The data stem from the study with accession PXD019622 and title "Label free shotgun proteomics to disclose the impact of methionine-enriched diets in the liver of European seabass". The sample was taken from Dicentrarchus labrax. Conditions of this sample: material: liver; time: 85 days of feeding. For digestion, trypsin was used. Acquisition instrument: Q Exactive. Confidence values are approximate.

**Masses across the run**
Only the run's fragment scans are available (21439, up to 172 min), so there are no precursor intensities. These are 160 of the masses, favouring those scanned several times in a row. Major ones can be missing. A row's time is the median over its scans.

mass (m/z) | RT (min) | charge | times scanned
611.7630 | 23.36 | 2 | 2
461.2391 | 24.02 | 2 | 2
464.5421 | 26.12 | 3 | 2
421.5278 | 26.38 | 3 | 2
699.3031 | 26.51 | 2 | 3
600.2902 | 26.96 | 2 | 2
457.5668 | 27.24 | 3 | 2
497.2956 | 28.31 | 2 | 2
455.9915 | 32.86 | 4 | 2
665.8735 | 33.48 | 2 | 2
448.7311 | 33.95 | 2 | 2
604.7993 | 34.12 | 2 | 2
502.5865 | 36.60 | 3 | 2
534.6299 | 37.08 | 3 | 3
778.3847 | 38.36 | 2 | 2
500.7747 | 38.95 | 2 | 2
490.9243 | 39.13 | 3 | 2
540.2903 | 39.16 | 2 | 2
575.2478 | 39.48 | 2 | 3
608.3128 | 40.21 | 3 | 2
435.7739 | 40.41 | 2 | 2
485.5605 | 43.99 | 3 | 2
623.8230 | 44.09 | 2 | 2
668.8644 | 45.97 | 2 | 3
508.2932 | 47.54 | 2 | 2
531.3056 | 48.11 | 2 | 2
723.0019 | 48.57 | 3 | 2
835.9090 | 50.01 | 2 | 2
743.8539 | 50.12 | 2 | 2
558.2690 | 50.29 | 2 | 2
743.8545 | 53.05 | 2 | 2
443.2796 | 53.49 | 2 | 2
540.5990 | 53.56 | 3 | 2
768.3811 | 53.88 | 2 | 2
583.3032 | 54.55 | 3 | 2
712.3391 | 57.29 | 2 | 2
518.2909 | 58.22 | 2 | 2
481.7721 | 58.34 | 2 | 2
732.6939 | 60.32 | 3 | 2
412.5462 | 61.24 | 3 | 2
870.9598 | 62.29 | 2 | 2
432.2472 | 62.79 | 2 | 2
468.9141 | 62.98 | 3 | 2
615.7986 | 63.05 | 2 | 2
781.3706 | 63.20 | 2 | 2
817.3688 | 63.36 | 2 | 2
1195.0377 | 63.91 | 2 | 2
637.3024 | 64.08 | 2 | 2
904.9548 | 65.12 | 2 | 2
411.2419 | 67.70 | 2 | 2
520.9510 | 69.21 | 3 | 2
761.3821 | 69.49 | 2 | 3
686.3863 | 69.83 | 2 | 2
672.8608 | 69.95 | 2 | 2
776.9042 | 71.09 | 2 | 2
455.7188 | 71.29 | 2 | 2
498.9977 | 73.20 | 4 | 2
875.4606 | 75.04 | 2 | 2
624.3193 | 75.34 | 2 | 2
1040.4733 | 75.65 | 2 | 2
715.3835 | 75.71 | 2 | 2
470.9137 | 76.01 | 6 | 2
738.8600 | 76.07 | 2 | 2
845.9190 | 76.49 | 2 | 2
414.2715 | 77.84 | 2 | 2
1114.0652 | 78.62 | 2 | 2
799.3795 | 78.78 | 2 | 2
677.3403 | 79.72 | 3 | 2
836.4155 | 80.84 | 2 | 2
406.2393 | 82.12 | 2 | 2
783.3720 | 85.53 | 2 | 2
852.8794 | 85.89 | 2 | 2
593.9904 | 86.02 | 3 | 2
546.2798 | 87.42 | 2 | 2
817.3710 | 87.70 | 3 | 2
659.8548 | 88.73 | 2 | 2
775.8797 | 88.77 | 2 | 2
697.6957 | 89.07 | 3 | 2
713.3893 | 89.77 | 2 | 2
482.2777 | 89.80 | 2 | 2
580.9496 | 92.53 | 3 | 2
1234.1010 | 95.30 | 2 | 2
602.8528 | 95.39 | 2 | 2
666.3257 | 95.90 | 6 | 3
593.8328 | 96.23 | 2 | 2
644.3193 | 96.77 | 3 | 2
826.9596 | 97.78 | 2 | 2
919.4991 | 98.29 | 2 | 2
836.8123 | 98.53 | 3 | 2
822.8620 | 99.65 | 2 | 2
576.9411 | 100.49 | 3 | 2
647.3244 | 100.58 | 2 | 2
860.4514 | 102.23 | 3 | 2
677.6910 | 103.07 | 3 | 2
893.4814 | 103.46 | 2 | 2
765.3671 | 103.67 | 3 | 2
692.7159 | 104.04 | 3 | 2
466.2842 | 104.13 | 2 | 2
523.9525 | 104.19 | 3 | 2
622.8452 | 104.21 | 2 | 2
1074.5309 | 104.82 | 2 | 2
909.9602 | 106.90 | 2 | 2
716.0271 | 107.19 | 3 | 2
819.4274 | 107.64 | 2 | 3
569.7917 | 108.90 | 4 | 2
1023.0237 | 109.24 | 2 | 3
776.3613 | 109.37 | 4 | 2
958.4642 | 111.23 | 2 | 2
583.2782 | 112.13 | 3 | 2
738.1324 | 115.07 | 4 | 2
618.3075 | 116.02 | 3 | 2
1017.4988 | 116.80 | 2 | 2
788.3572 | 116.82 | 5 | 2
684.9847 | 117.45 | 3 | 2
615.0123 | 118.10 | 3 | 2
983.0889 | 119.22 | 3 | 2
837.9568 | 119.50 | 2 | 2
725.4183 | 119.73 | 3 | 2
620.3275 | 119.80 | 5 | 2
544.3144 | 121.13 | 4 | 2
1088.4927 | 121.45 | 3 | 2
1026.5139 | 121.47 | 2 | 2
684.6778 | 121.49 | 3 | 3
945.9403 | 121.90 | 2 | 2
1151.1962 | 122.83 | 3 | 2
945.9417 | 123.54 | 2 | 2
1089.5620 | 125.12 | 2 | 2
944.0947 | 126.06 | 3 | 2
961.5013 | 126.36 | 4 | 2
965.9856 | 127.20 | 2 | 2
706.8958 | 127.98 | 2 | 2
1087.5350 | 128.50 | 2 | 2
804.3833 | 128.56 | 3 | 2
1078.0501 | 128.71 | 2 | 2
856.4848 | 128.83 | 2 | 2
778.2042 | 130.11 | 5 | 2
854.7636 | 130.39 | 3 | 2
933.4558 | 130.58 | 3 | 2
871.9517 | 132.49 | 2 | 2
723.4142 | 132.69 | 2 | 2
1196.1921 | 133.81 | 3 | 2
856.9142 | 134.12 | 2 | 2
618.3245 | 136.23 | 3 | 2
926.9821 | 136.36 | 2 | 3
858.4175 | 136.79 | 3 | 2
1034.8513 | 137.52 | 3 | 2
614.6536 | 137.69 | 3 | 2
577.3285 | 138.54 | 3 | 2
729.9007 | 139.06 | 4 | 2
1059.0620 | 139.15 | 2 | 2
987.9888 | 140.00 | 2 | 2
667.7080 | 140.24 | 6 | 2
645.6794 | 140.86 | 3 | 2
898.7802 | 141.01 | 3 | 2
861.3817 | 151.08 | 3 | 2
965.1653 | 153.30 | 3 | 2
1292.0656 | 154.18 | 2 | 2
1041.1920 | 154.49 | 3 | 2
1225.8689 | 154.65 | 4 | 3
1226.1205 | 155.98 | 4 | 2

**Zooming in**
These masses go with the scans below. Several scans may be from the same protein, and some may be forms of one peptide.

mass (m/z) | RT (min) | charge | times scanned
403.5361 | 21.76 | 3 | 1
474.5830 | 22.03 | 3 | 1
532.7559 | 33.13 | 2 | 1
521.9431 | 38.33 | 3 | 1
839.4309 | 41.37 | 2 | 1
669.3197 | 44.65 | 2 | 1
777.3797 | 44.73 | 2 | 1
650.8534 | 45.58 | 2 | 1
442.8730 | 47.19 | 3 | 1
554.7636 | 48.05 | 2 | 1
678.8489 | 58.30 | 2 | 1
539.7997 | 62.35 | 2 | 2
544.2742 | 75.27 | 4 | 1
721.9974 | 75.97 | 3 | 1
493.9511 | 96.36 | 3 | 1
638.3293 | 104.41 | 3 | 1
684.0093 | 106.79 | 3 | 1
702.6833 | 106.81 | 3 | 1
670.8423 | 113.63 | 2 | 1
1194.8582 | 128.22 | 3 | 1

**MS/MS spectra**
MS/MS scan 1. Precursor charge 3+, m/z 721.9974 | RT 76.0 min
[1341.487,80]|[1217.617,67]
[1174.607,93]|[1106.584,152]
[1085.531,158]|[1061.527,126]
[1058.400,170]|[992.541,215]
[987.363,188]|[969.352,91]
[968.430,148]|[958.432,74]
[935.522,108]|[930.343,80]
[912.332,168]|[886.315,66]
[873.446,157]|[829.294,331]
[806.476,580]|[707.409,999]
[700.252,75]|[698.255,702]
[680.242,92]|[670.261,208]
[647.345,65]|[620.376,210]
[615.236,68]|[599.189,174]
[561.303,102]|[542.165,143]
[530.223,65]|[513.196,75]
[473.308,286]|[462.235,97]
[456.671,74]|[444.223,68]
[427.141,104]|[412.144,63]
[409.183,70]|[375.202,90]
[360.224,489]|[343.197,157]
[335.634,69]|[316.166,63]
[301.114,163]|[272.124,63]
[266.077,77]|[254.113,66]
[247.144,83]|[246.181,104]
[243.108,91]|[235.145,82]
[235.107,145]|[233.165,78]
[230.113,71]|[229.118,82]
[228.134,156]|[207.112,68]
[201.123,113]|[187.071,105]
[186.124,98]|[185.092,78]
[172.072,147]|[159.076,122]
Interpreted peaks: y2 +VK = 246.181, y3 +N = 360.224, y4 +I = 473.308, y5 +F = 620.376, y6 +S = 707.409, y7 +V = 806.476, y8 +E = 935.522, y9 +G = 992.541, y10 +N = 1106.584, b3 +C(+57.02)EH = 427.141, b4 +D = 542.165, b5 +G = 599.189, b6 +V = 698.255, b7 +M = 829.294, b8 +T = 930.343, b9 +G = 987.363, b10 +A = 1058.400, b12^2 +NG = 615.236, y3-NH3 = 343.197, y12-NH3 = 1217.617, b6-H2O = 680.242, b8-H2O = 912.332, b8-H2O^2 = 456.671, b9-H2O = 969.352, b13-NH3 = 1341.487, a6 = 670.261, internal-TG = 159.076, internal-NG = 172.072, internal-GE = 187.071, internal-EV-CO = 201.123, internal-SF-CO = 207.112, internal-IN = 228.134, internal-EV = 229.118, internal-TGA = 230.113, internal-SF = 235.107, internal-GAN = 243.108, internal-DGV = 272.124, internal-NGE = 301.114, internal-FIN = 375.202, internal-HDGV = 409.183, internal-SFIN = 462.235
Call: C(+57.02)EHDGVMTGANGEVSFINVK
ID confidence: near certain

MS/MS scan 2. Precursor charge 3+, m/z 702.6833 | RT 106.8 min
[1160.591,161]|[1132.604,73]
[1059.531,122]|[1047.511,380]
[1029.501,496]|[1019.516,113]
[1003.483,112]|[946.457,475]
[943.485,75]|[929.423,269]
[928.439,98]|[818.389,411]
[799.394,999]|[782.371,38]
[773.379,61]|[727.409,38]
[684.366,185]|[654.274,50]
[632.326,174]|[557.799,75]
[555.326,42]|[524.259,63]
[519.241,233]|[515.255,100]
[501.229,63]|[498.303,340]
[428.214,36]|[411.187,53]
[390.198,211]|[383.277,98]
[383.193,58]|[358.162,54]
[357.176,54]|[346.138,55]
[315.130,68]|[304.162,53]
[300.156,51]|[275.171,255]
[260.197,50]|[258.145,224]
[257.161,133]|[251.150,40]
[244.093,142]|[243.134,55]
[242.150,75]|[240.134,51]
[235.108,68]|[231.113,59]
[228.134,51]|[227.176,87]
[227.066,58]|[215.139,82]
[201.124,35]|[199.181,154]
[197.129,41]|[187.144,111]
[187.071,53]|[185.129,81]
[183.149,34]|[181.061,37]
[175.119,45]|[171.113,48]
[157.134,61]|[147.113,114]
Interpreted peaks: y1 +K = 147.113, y2 +Q = 275.171, y3 +D = 390.198, y4 +E = 519.241, y5 +L = 632.326, y7 +DA = 818.389, y9 +LQ = 1059.531, b3 +RLL = 383.277, b4 +D = 498.303, b5 +G = 555.326, b6 +E = 684.366, b7 +D = 799.394, b8 +F = 946.457, b9 +T = 1047.511, b9^2 = 524.259, b10 +L = 1160.591, y2-H2O = 257.161, y2-NH3 = 258.145, y4-H2O = 501.229, b7-NH3 = 782.371, b9-H2O = 1029.501, b9-H2O^2 = 515.255, a9 = 1019.516, a10 = 1132.604, internal-AL-CO = 157.134, internal-AL = 185.129, internal-GE = 187.071, internal-TL-CO = 187.144, internal-TL-H2O = 197.129, internal-LL-CO = 199.181, internal-TL = 215.139, internal-LL = 227.176, internal-LQ = 242.150, internal-LE = 243.134, internal-QD = 244.093, internal-DAL = 300.156, internal-QDA = 315.130, internal-LQD = 357.176, internal-LED = 358.162, internal-LQDA = 428.214
Call: RLLDGEDFTLQDALEDQK
ID confidence: near certain

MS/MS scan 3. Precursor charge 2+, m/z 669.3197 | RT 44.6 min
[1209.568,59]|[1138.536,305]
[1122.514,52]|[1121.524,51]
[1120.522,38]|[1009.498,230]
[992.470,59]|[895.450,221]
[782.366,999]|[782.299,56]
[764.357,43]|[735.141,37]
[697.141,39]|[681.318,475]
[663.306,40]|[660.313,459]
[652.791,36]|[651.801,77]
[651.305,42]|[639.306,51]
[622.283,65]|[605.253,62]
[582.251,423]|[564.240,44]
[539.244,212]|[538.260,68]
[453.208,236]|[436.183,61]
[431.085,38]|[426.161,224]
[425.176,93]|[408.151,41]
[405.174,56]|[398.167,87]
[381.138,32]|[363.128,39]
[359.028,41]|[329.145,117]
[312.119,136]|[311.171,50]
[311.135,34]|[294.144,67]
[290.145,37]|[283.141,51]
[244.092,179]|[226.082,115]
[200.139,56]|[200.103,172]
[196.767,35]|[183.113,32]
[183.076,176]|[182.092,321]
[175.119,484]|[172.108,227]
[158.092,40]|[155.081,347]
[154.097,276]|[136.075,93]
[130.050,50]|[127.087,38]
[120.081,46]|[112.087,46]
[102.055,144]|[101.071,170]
Interpreted peaks: y1 +R = 175.119, y2 +D = 290.145, y3 +Y = 453.208, y4 +E = 582.251, y5 +V = 681.318, y6 +T = 782.366, y7 +L = 895.450, y8 +N = 1009.498, y9 +E = 1138.536, y10 +A = 1209.568, b2 +QA = 200.103, b3 +E = 329.145, y1-NH3 = 158.092, y3-NH3 = 436.183, y4-H2O = 564.240, y5-H2O = 663.306, y6-H2O = 764.357, y8-NH3 = 992.470, y9-H2O = 1120.522, b2-H2O = 182.092, b2-NH3 = 183.076, b3-H2O = 311.135, b3-NH3 = 312.119, b4-H2O = 425.176, b4-NH3 = 426.161, b5-H2O = 538.260, b5-NH3 = 539.244, b6-H2O = 639.306, a1 = 101.071, a2 = 172.108, p-H2O^2 = 660.313, internal-EN-H2O = 226.082, internal-EN = 244.092, Imm-E = 102.055, Imm-R-NH3 = 112.087, Imm-Y = 136.075, y9-H2O isotope = 1121.524
Call: QAENLTVEYDR
ID confidence: near certain

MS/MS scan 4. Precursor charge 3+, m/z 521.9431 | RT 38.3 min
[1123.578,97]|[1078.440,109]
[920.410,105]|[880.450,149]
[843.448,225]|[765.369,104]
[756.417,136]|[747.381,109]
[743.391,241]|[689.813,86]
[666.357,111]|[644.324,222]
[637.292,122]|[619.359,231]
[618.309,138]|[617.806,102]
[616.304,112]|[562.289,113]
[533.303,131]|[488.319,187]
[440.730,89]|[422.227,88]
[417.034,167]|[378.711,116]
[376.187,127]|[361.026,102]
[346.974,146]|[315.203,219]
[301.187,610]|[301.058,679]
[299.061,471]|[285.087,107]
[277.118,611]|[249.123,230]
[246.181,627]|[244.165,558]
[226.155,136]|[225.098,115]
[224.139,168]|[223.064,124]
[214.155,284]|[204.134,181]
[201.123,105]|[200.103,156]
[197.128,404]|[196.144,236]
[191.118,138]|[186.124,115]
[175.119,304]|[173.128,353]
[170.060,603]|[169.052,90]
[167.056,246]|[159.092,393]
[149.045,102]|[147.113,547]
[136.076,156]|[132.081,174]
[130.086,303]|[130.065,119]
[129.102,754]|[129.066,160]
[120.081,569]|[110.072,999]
Interpreted peaks: y1 +K = 147.113, y2 +P = 244.165, y3 +A = 315.203, y6 +DVD = 644.324, y7 +V = 743.391, y8 +H = 880.450, y8^2 = 440.730, y11 +SGV = 1123.578, y11^2 = 562.289, y1-H2O = 129.102, y1-NH3 = 130.086, y2-H2O = 226.155, y12-NH3^2 = 617.806, b2-H2O = 224.139, b7-H2O = 666.357, b12-H2O^2 = 616.304, a2 = 214.155, Imm-H = 110.072, y12-NH3^2 isotope = 618.309
Call: QIAQSGVHVDVDAPK
ID confidence: near certain

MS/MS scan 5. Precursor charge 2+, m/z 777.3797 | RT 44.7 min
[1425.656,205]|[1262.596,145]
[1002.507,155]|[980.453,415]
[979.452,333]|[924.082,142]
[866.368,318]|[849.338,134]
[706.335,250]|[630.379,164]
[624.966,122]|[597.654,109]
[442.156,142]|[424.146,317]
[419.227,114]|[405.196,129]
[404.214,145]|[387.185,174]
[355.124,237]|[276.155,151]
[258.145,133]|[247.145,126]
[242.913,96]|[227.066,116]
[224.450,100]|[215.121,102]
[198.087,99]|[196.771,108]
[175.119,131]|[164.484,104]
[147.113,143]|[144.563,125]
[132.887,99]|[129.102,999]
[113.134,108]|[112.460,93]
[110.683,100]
Interpreted peaks: y1 +K = 147.113, y2 +E = 276.155, y3 +Q = 404.214, y5 +LL = 630.379, y8 +ENE = 1002.507, y10 +ME = 1262.596, y11 +Y = 1425.656, y1-H2O = 129.102, y2-H2O = 258.145, y3-NH3 = 387.185, b3-H2O = 405.196
Call: KYMEENELLQEK
ID confidence: near certain

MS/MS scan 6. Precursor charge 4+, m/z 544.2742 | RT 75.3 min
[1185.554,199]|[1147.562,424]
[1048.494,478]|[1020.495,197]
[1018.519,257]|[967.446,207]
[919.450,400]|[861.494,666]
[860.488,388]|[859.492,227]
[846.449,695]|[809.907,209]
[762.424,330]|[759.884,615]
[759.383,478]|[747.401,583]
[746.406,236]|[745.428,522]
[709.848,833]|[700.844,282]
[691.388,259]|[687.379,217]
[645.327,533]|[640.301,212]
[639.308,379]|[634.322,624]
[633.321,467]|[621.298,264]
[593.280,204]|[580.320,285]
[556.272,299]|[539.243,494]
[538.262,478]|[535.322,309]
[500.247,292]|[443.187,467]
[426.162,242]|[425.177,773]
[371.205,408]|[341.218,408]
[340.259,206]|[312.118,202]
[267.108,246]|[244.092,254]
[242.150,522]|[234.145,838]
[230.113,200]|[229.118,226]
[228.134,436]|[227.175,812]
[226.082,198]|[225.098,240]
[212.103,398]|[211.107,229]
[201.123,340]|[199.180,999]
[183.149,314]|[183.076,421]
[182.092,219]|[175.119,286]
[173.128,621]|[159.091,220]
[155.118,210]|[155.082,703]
Interpreted peaks: y2 +SK = 234.145, y3 +H = 371.205, y4 +E = 500.247, y10^2 = 645.327, y11^2 +E = 709.848, y12^2 +V = 759.383, y13^2 +T = 809.907, b4 = 443.187, b5 +L = 556.272, b9 = 1048.494, y11-H2O^2 = 700.844, b2-H2O = 182.092, b2-NH3 = 183.076, b3-NH3 = 312.118, b4-H2O = 425.177, b4-NH3 = 426.162, b5-H2O = 538.262, b5-NH3 = 539.243, b6-H2O = 639.308, a9 = 1020.495, y12^2 isotope = 759.884
Call: QAENLTVEYDRLLEEHSK
ID confidence: near certain
Probable co-eluting peptide: ILIIGESGVGK/2 at m/z 543.33, with b2 = 227.175, b3 = 340.259, y7 = 633.321, y8 = 746.406, y9 = 859.492

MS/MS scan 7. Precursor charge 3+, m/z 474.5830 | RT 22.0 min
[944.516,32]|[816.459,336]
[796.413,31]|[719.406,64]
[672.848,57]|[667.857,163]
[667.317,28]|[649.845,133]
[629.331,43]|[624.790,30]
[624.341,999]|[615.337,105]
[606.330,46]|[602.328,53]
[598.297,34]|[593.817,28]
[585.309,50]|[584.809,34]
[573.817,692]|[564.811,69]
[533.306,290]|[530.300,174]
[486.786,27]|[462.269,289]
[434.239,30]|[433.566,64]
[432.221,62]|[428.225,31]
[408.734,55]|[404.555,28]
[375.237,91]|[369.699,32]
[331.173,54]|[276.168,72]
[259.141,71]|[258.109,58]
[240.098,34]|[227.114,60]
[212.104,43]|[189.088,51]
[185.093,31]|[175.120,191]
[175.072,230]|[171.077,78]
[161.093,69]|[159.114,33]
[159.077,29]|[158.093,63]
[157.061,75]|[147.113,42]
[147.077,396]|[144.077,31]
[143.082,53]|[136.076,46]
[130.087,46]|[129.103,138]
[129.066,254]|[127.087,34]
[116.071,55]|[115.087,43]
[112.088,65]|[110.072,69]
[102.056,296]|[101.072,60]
Interpreted peaks: y1 +R = 175.120, y2 +T = 276.168, y3 +V = 375.237, y4 +S = 462.269, y5 +A = 533.306, y7 +SV = 719.406, y8 +P = 816.459, y8^2 = 408.734, y9^2 +R = 486.786, y10^2 +S = 530.300, y11^2 +S = 573.817, y12^2 +T = 624.341, y13^2 +S = 667.857, b2 +SS = 175.072, y1-NH3 = 158.093, y2-NH3 = 259.141, y11-H2O^2 = 564.811, b2-H2O = 157.061, b3-H2O = 258.109, a2 = 147.077, internal-AS = 159.077, internal-ST-CO = 161.093, internal-ST-H2O = 171.077, internal-PS = 185.093, internal-ST = 189.088, internal-SSR = 331.173, internal-SSRP = 428.225, internal-TSSR = 432.221, Imm-R-NH3 = 112.088
Call: SSTSSRPSVASVTR
ID confidence: near certain

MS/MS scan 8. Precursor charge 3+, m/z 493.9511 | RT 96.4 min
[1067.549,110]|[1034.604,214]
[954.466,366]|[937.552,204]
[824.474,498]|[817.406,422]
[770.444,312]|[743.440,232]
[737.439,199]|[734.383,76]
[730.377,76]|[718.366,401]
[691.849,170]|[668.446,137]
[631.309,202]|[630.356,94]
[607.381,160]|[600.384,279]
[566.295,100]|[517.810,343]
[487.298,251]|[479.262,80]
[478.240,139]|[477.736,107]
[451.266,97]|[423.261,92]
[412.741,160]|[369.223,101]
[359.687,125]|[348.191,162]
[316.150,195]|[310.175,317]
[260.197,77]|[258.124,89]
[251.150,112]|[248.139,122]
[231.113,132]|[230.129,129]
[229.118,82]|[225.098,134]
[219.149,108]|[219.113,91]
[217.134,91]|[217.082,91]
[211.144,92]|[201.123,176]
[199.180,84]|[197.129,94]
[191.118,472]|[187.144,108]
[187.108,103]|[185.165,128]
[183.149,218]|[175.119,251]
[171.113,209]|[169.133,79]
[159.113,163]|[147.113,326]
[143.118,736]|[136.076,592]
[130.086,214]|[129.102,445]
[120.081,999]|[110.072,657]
Interpreted peaks: y1 +R = 175.119, y4 +QAL = 487.298, y5 +L = 600.384, y6 +H = 737.439, y6^2 = 369.223, y7 +S = 824.474, y7^2 = 412.741, y8 +L = 937.552, y9 +P = 1034.604, y9^2 = 517.810, b2 +GL = 171.113, a2 = 143.118, internal-LSHL = 451.266, Imm-H = 110.072, Imm-F = 120.081
Call: GLQFPLSHLQALR
ID confidence: near certain
Probable co-eluting peptide: VSDILHSVFSSYK/3 at m/z 494.59, with y1 = 147.113, b2 = 187.108, y2 = 310.175, y5 = 631.309, y6 = 730.377, y7 = 817.406, y8 = 954.466, y9 = 1067.549

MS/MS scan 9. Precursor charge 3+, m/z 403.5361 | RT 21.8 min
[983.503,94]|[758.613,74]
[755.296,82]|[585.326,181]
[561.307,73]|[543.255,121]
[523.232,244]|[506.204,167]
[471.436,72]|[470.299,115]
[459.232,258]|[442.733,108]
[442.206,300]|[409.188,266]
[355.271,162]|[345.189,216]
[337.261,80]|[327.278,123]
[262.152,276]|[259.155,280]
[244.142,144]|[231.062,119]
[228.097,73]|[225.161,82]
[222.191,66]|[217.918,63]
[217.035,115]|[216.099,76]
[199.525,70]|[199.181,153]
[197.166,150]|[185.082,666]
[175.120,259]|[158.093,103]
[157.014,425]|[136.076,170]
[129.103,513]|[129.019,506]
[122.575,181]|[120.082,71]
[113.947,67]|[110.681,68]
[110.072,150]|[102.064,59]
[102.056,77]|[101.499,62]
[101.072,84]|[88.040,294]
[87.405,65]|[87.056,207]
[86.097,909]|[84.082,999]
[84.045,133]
Interpreted peaks: y1 +R = 175.120, y2 +S = 262.152, y3 +M(+15.99) = 409.188, y4 +N = 523.232, b3 +KLI = 355.271, b4 +D = 470.299, b5 +D = 585.326, y1-NH3 = 158.093, y2-H2O = 244.142, y2-H2O^2 = 122.575, y3-CH4SO = 345.189, y4-CH4SO = 459.232, y4-NH3 = 506.204, b2-NH3 = 225.161, b3-H2O = 337.261, a3 = 327.278, Imm-K-NH3 = 84.082, Imm-L/I = 86.097, Imm-N = 87.056, Imm-D = 88.040
Call: KLIDDTNM(+15.99)SR
ID confidence: near certain

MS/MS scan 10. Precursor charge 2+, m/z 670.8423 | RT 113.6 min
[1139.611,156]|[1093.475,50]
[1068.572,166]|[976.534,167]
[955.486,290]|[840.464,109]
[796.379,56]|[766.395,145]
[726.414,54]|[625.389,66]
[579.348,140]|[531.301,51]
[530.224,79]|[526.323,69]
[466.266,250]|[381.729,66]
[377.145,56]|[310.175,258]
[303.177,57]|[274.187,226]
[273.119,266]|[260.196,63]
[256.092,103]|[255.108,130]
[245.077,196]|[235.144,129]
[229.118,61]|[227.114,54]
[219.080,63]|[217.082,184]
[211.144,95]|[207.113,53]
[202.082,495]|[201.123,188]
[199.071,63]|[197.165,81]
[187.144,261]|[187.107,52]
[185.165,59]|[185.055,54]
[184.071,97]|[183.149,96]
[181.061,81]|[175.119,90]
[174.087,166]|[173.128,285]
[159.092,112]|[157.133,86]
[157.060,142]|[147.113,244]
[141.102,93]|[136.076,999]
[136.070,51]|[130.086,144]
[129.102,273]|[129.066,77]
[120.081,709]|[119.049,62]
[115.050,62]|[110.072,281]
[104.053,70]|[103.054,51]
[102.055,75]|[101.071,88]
Interpreted peaks: y1 +K = 147.113, y2 +Y = 310.175, y4 +GV = 466.266, y5 +L = 579.348, y6 +F = 726.414, y7 +N = 840.464, y8 +D = 955.486, y9 +L = 1068.572, y10 +A = 1139.611, b2 +NS = 202.082, b3 +A = 273.119, y1-H2O = 129.102, y1-NH3 = 130.086, b2-H2O = 184.071, b2-NH3 = 185.055, b3-H2O = 255.108, b3-NH3 = 256.092, a2 = 174.087, internal-LD-CO = 201.123, internal-LD = 229.118, internal-DNF = 377.145, Imm-F = 120.081, Imm-Y = 136.076
Call: NSALDNFLGVYK
ID confidence: very likely

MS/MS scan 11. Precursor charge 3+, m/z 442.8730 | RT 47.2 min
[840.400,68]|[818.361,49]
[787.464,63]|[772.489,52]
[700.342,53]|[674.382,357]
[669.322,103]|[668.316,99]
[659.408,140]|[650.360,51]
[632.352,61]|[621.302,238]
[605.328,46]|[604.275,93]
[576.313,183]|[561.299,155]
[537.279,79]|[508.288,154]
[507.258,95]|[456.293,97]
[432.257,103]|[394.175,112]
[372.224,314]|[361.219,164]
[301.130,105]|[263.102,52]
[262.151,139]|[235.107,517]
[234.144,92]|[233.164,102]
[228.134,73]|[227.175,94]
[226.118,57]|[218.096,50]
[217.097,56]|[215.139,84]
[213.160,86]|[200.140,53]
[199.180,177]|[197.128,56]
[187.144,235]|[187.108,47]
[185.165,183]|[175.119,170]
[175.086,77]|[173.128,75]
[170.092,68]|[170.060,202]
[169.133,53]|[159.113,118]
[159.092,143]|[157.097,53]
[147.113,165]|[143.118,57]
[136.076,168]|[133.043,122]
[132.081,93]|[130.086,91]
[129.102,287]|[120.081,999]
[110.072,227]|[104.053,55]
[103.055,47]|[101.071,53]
Interpreted peaks: y1 +R = 175.119, y2 +S = 262.151, y3 +V = 361.219, y4 +F = 508.288, y5 +C(+57.02) = 668.316, y7 +TA = 840.400, Imm-H = 110.072, Imm-F = 120.081, Imm-C(cam) = 133.043, Imm-Y = 136.076, Imm-W = 159.092
Call: WYHTAC(+57.02)FVSR
ID confidence: near certain

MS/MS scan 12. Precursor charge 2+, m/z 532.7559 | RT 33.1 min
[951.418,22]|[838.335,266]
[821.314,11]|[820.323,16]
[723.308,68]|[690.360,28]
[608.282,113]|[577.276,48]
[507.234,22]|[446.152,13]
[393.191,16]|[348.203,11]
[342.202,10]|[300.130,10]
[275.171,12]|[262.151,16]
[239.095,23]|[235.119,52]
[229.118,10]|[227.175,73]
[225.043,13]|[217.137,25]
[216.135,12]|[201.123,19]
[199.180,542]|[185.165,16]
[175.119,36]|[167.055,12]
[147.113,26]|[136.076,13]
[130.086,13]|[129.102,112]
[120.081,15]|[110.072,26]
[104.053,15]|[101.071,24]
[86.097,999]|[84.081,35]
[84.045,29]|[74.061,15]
Interpreted peaks: y1 +R = 175.119, y2 +S = 262.151, y3 +M = 393.191, y4 +N = 507.234, y5 +T = 608.282, y6 +D = 723.308, y7 +D = 838.335, y8 +I = 951.418, b2 +LI = 227.175, b3 +D = 342.202, y7-H2O = 820.323, y7-NH3 = 821.314, a2 = 199.180, internal-ID-CO = 201.123, internal-ID = 229.118, internal-DDTN = 446.152, Imm-T = 74.061, Imm-L/I = 86.097, Imm-M = 104.053
Call: LIDDTNMSR
ID confidence: near certain

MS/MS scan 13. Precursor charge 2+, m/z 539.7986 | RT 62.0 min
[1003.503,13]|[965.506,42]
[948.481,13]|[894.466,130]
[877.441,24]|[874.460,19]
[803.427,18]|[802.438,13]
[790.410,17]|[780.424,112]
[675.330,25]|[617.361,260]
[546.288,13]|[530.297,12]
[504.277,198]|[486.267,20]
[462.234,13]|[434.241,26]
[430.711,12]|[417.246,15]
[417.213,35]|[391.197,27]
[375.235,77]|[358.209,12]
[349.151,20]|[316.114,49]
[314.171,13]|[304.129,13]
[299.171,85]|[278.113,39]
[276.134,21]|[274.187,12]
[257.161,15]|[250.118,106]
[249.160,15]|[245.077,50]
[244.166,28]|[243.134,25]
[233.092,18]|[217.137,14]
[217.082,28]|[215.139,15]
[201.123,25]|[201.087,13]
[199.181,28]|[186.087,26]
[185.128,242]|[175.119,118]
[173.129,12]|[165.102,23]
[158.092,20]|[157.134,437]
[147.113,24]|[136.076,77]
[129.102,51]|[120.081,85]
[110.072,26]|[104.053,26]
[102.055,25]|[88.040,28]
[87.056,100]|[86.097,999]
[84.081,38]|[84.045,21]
Interpreted peaks: y1 +R = 175.119, y2 +V = 274.187, y3 +T = 375.235, y4 +E = 504.277, y5 +L = 617.361, y6 +Y = 780.424, y7 +N = 894.466, y8 +A = 965.506, b2 +LA = 185.128, b3 +N = 299.171, b4 +Y = 462.234, y1-NH3 = 158.092, y2-NH3 = 257.161, y3-NH3 = 358.209, y4-H2O = 486.267, y7-NH3 = 877.441, y8-NH3 = 948.481, a2 = 157.134, a4 = 434.241, internal-TV-CO = 173.129, internal-AN = 186.087, internal-TV = 201.123, internal-LE-CO = 215.139, internal-LE = 243.134, internal-NY-CO = 250.118, internal-NY = 278.113, internal-ANY = 349.151, internal-NYL = 391.197, Imm-E-H2O = 84.045, Imm-L/I = 86.097, Imm-N = 87.056, Imm-E = 102.055, Imm-Y = 136.076
Call: LANYLETVR
ID confidence: near certain

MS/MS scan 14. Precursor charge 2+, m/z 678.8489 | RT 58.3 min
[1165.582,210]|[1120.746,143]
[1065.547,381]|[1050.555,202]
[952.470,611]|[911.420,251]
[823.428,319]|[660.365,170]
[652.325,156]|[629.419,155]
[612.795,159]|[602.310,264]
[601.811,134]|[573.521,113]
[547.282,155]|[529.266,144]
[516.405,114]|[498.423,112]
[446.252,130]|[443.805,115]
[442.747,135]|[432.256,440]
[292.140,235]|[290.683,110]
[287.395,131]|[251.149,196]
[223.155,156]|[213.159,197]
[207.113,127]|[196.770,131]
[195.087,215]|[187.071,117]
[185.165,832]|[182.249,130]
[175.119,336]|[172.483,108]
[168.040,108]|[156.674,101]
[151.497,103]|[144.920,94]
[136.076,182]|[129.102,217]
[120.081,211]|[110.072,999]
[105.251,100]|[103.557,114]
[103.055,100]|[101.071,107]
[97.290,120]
Interpreted peaks: y1 +R = 175.119, y4 +ISG = 432.256, y5 +D = 547.282, y6 +I = 660.365, y7 +Y = 823.428, y8 +E = 952.470, y9 +L = 1065.547, y10^2 +H = 601.811, b3 +PGH = 292.140, internal-GH = 195.087, internal-HL-CO = 223.155, internal-HL = 251.149, Imm-H = 110.072, Imm-Y = 136.076
Call: PGHLEYIDISGR
ID confidence: near certain

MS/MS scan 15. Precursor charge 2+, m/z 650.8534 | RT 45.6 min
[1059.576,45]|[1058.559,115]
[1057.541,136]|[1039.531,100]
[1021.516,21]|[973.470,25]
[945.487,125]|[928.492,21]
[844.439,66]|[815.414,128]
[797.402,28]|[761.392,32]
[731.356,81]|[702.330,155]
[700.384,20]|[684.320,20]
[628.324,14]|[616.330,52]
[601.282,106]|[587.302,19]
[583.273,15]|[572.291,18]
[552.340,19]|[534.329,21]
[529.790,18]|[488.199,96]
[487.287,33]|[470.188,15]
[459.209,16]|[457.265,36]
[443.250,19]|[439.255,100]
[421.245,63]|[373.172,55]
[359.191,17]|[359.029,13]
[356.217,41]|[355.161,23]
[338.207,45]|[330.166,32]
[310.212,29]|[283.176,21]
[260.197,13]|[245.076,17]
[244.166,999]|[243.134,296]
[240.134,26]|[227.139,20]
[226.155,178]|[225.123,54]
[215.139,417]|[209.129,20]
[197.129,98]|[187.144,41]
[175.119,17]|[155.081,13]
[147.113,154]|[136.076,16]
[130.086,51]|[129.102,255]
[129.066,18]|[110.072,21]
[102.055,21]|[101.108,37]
Interpreted peaks: y1 +K = 147.113, y2 +P = 244.166, y3 +D = 359.191, y4 +K = 487.287, y5 +E = 616.330, y6 +D = 731.356, y7 +L = 844.439, y8 +T = 945.487, y9^2 +L = 529.790, b2 +EL = 243.134, b3 +L = 356.217, b4 +T = 457.265, b9 = 1057.541, y1-H2O = 129.102, y1-NH3 = 130.086, y2-H2O = 226.155, y2-NH3 = 227.139, b2-H2O = 225.123, b3-H2O = 338.207, b4-H2O = 439.255, b5-H2O = 552.340, b9-H2O = 1039.531, a1 = 102.055, a2 = 215.139, internal-DE = 245.076, internal-TLD = 330.166, internal-DEK-H2O = 355.161, internal-DEK = 373.172, internal-LTLD = 443.250, internal-TLDE = 459.209, internal-DEKD = 488.199, Imm-K = 101.108
Call: ELLTLDEKDPK
ID confidence: near certain

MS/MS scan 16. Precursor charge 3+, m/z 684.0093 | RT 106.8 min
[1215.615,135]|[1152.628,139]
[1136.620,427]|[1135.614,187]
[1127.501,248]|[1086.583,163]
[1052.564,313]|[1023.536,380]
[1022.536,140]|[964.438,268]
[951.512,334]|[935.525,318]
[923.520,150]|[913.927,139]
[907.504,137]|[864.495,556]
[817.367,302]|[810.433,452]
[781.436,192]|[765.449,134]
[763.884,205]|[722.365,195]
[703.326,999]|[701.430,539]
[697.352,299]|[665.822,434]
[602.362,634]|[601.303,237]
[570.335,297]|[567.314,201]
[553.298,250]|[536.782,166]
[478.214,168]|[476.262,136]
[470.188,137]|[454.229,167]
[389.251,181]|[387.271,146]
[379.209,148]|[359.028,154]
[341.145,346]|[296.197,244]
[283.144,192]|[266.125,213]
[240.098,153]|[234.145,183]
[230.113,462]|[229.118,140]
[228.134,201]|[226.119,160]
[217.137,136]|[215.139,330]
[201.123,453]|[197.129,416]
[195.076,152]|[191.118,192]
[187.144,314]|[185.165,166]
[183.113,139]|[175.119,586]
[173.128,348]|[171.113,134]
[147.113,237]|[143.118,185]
Interpreted peaks: y1 +K = 147.113, y2 +S = 234.145, y4 +DE = 478.214, y6 +PQ = 703.326, y7 +N = 817.367, y8 +F = 964.438, y9 +Y = 1127.501, b2 +DL = 229.118, b6 = 697.352, b7 +L = 810.433, b8 +L = 923.520, b9 +Y = 1086.583, a2 = 201.123, internal-PEN = 341.145, internal-PENL = 454.229, internal-PQDE = 470.188, internal-PENLL = 567.314
Call: DLKPENLLYFNPQDESK
ID confidence: near certain

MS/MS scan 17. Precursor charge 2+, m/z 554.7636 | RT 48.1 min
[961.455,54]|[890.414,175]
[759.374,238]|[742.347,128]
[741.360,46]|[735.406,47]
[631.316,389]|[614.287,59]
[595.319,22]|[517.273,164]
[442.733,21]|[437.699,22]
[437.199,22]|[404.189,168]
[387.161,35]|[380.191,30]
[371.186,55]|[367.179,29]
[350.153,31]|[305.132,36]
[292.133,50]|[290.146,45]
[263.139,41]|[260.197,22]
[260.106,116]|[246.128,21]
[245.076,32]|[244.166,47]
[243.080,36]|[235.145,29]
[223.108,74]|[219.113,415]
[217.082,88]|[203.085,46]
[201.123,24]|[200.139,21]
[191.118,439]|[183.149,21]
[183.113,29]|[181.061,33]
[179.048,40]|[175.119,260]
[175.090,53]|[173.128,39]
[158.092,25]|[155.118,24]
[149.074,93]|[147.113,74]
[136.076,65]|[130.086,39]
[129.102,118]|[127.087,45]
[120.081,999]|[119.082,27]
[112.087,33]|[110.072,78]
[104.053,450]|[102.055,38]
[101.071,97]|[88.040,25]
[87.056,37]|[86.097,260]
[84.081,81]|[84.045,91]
Interpreted peaks: y1 +R = 175.119, y2 +D = 290.146, y3 +N = 404.189, y4 +L = 517.273, y5 +N = 631.316, y6 +Q = 759.374, y6^2 = 380.191, y7 +M = 890.414, y8 +A = 961.455, b2 +FA = 219.113, b3 +M = 350.153, y1-NH3 = 158.092, y3-NH3 = 387.161, y5-NH3 = 614.287, y6-H2O = 741.360, y6-NH3 = 742.347, y6-H2O^2 = 371.186, y7-NH3^2 = 437.199, a2 = 191.118, internal-AM-CO = 175.090, internal-AM = 203.085, internal-MQ = 260.106, Imm-Q-NH3 = 84.045, Imm-L/I = 86.097, Imm-N = 87.056, Imm-D = 88.040, Imm-Q = 101.071, Imm-M = 104.053, Imm-R-NH3 = 112.087, Imm-F = 120.081, y7-NH3^2 isotope = 437.699
Call: FAMQNLNDR
ID confidence: near certain

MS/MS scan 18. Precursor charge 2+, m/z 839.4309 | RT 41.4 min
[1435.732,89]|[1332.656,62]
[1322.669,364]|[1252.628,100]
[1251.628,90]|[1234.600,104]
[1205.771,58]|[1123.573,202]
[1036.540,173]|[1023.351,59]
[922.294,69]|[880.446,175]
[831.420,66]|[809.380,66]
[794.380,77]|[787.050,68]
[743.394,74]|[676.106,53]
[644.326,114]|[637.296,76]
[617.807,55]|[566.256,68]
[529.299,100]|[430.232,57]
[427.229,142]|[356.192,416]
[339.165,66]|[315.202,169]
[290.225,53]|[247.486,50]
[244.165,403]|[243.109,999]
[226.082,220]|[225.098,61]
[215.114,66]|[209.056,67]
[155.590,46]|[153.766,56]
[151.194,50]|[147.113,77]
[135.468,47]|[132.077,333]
Against scan 4, this peptide measures about 114.04 Da heavier. Shared peaks include that scan's y1, y2, y3, y6, y7, y8 and y11.
Interpreted peaks: y1 +K = 147.113, y2 +P = 244.165, y3 +A = 315.202, y4 +D = 430.232, y5 +V = 529.299, y6 +D = 644.326, y7 +V = 743.394, y8 +H = 880.446, y10 +GV = 1036.540, y11 +S = 1123.573, y12 +Q = 1251.628, y13 +A = 1322.669, b2 +NQ = 243.109, b3 +I = 356.192, b4 +A = 427.229, y12-NH3 = 1234.600, y12-NH3^2 = 617.807, b2-H2O = 225.098, b2-NH3 = 226.082, b3-NH3 = 339.165, a2 = 215.114, y12 isotope = 1252.628
Call: NQIAQSGVHVDVDAPK
ID confidence: near certain

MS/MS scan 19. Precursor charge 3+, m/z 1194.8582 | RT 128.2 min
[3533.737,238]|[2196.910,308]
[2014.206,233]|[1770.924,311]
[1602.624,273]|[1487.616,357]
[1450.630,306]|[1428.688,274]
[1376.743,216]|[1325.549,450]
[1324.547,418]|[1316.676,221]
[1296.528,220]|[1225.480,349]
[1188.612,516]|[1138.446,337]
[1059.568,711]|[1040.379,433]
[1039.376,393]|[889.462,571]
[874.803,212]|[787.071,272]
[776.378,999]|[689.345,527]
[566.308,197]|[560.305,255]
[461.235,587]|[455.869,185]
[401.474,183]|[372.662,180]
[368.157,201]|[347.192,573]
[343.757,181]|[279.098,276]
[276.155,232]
Interpreted peaks: y2 +EK = 276.155, y3 +A = 347.192, y4 +N = 461.235, y5 +V = 560.305, y6 +E = 689.345, y7 +S = 776.378, y8 +L = 889.462, y10 +GL = 1059.568, y11 +E = 1188.612, y12 +Q = 1316.676, internal-YD = 279.098
Call: YAEGDKDM(+15.99)DVSVYDFEEEQQEGLLSEVNAEK
ID confidence: very likely

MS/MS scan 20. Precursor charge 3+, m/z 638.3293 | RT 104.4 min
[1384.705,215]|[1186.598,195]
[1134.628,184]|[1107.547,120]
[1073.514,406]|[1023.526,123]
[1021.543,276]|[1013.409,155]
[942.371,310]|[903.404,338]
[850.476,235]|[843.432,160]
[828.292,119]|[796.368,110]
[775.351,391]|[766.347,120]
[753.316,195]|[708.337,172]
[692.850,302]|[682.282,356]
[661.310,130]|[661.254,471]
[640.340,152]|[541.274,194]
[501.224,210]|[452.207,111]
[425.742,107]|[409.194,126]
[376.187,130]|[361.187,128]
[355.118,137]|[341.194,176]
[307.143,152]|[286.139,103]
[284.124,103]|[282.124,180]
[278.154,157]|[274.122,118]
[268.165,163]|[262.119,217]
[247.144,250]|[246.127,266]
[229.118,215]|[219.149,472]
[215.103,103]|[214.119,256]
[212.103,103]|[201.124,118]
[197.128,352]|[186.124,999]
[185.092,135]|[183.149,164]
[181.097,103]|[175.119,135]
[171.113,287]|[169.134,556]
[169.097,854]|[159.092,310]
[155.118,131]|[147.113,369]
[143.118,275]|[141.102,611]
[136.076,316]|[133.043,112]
Interpreted peaks: y1 +K = 147.113, y2 +M = 278.154, y3 +M = 409.194, y6 +EVE = 766.347, y7 +H = 903.404, y7^2 = 452.207, y9 +GI = 1073.514, y10 +L = 1186.598, y12 +PT = 1384.705, y12^2 = 692.850, b2 +AP = 169.097, b3 +V = 268.165, a2 = 141.102, internal-VFN = 361.187
Call: APVFNPTLGIHEVEMMK
ID confidence: near certain
Probable co-eluting peptide: HFATFGNLSTSAAILGNPLVAEHGK/4 at m/z 638.84, with y3 = 341.194, y5 = 541.274, y6 = 640.340, b6 = 661.310, b7 = 775.351, y8 = 850.476, y10 = 1021.543, y11 = 1134.628

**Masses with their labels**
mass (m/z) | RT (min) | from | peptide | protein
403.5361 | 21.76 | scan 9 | KLIDDTNM(+15.99)SR | Keratin 18a, tandem duplicate 1 (A0A8P4KAR8) (or a close relative)
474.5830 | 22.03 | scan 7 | SSTSSRPSVASVTR | Keratin 18a, tandem duplicate 1 (A0A8P4KAR8) (or a close relative)
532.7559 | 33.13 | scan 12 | LIDDTNMSR | Keratin 18a, tandem duplicate 1 (A0A8P4KAR8) (or a close relative)
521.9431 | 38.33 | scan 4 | QIAQSGVHVDVDAPK | Keratin 18a, tandem duplicate 1 (A0A8P4KAR8) (or a close relative)
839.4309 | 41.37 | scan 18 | NQIAQSGVHVDVDAPK | Keratin 18a, tandem duplicate 1 (A0A8P4KAR8) (or a close relative)
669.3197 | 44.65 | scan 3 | QAENLTVEYDR | bcap31
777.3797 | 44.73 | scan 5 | KYMEENELLQEK | bcap31
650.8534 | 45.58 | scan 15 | ELLTLDEKDPK | Small ribosomal subunit protein uS4 (A0A8C4GFG7)
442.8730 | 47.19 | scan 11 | WYHTAC(+57.02)FVSR | Poly [ADP-ribose] polymerase (A0A8C4HHY2)
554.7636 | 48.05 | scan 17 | FAMQNLNDR | Keratin 18a, tandem duplicate 1 (A0A8P4KAR8) (or a close relative)
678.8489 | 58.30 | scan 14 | PGHLEYIDISGR | GLRX1
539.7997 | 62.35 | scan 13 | LANYLETVR | Keratin 18a, tandem duplicate 1 (A0A8P4KAR8) (or a close relative)
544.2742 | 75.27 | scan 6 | QAENLTVEYDRLLEEHSK | bcap31
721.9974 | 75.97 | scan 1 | C(+57.02)EHDGVMTGANGEVSFINVK | EIF3D
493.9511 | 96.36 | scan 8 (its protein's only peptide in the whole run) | GLQFPLSHLQALR | riox2 (rests on one peptide)
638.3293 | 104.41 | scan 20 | APVFNPTLGIHEVEMMK | nnt
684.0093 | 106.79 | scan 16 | DLKPENLLYFNPQDESK | camk1da
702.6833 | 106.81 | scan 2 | RLLDGEDFTLQDALEDQK | Keratin 18a, tandem duplicate 1 (A0A8P4KAR8) (or a close relative)
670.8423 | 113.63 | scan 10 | NSALDNFLGVYK | Poly [ADP-ribose] polymerase (A0A8C4HHY2)
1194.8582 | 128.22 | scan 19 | YAEGDKDM(+15.99)DVSVYDFEEEQQEGLLSEVNAEK | a variant or close relative of Transcriptional repressor CTCF (A0A8C4F3L4)

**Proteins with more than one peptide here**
- Scans 2, 4, 7, 9, 12, 13, 17 and 18: 8 peptides of Keratin 18a, tandem duplicate 1 (LOC127377292, A0A8P4KAR8). These scans cover residues 13-26, 88-105, 193-202, 232-247 and 388-405 of its 433 residues.
- Scans 3, 5 and 6: 3 peptides of Endoplasmic reticulum transmembrane protein (bcap31, A0A8P4G088). These scans cover residues 148-159 and 215-232 of its 242 residues.
- Scans 10 and 11: 2 peptides of Poly [ADP-ribose] polymerase (A0A8C4HHY2). These scans cover residues 157-166 and 610-621 of its 1016 residues.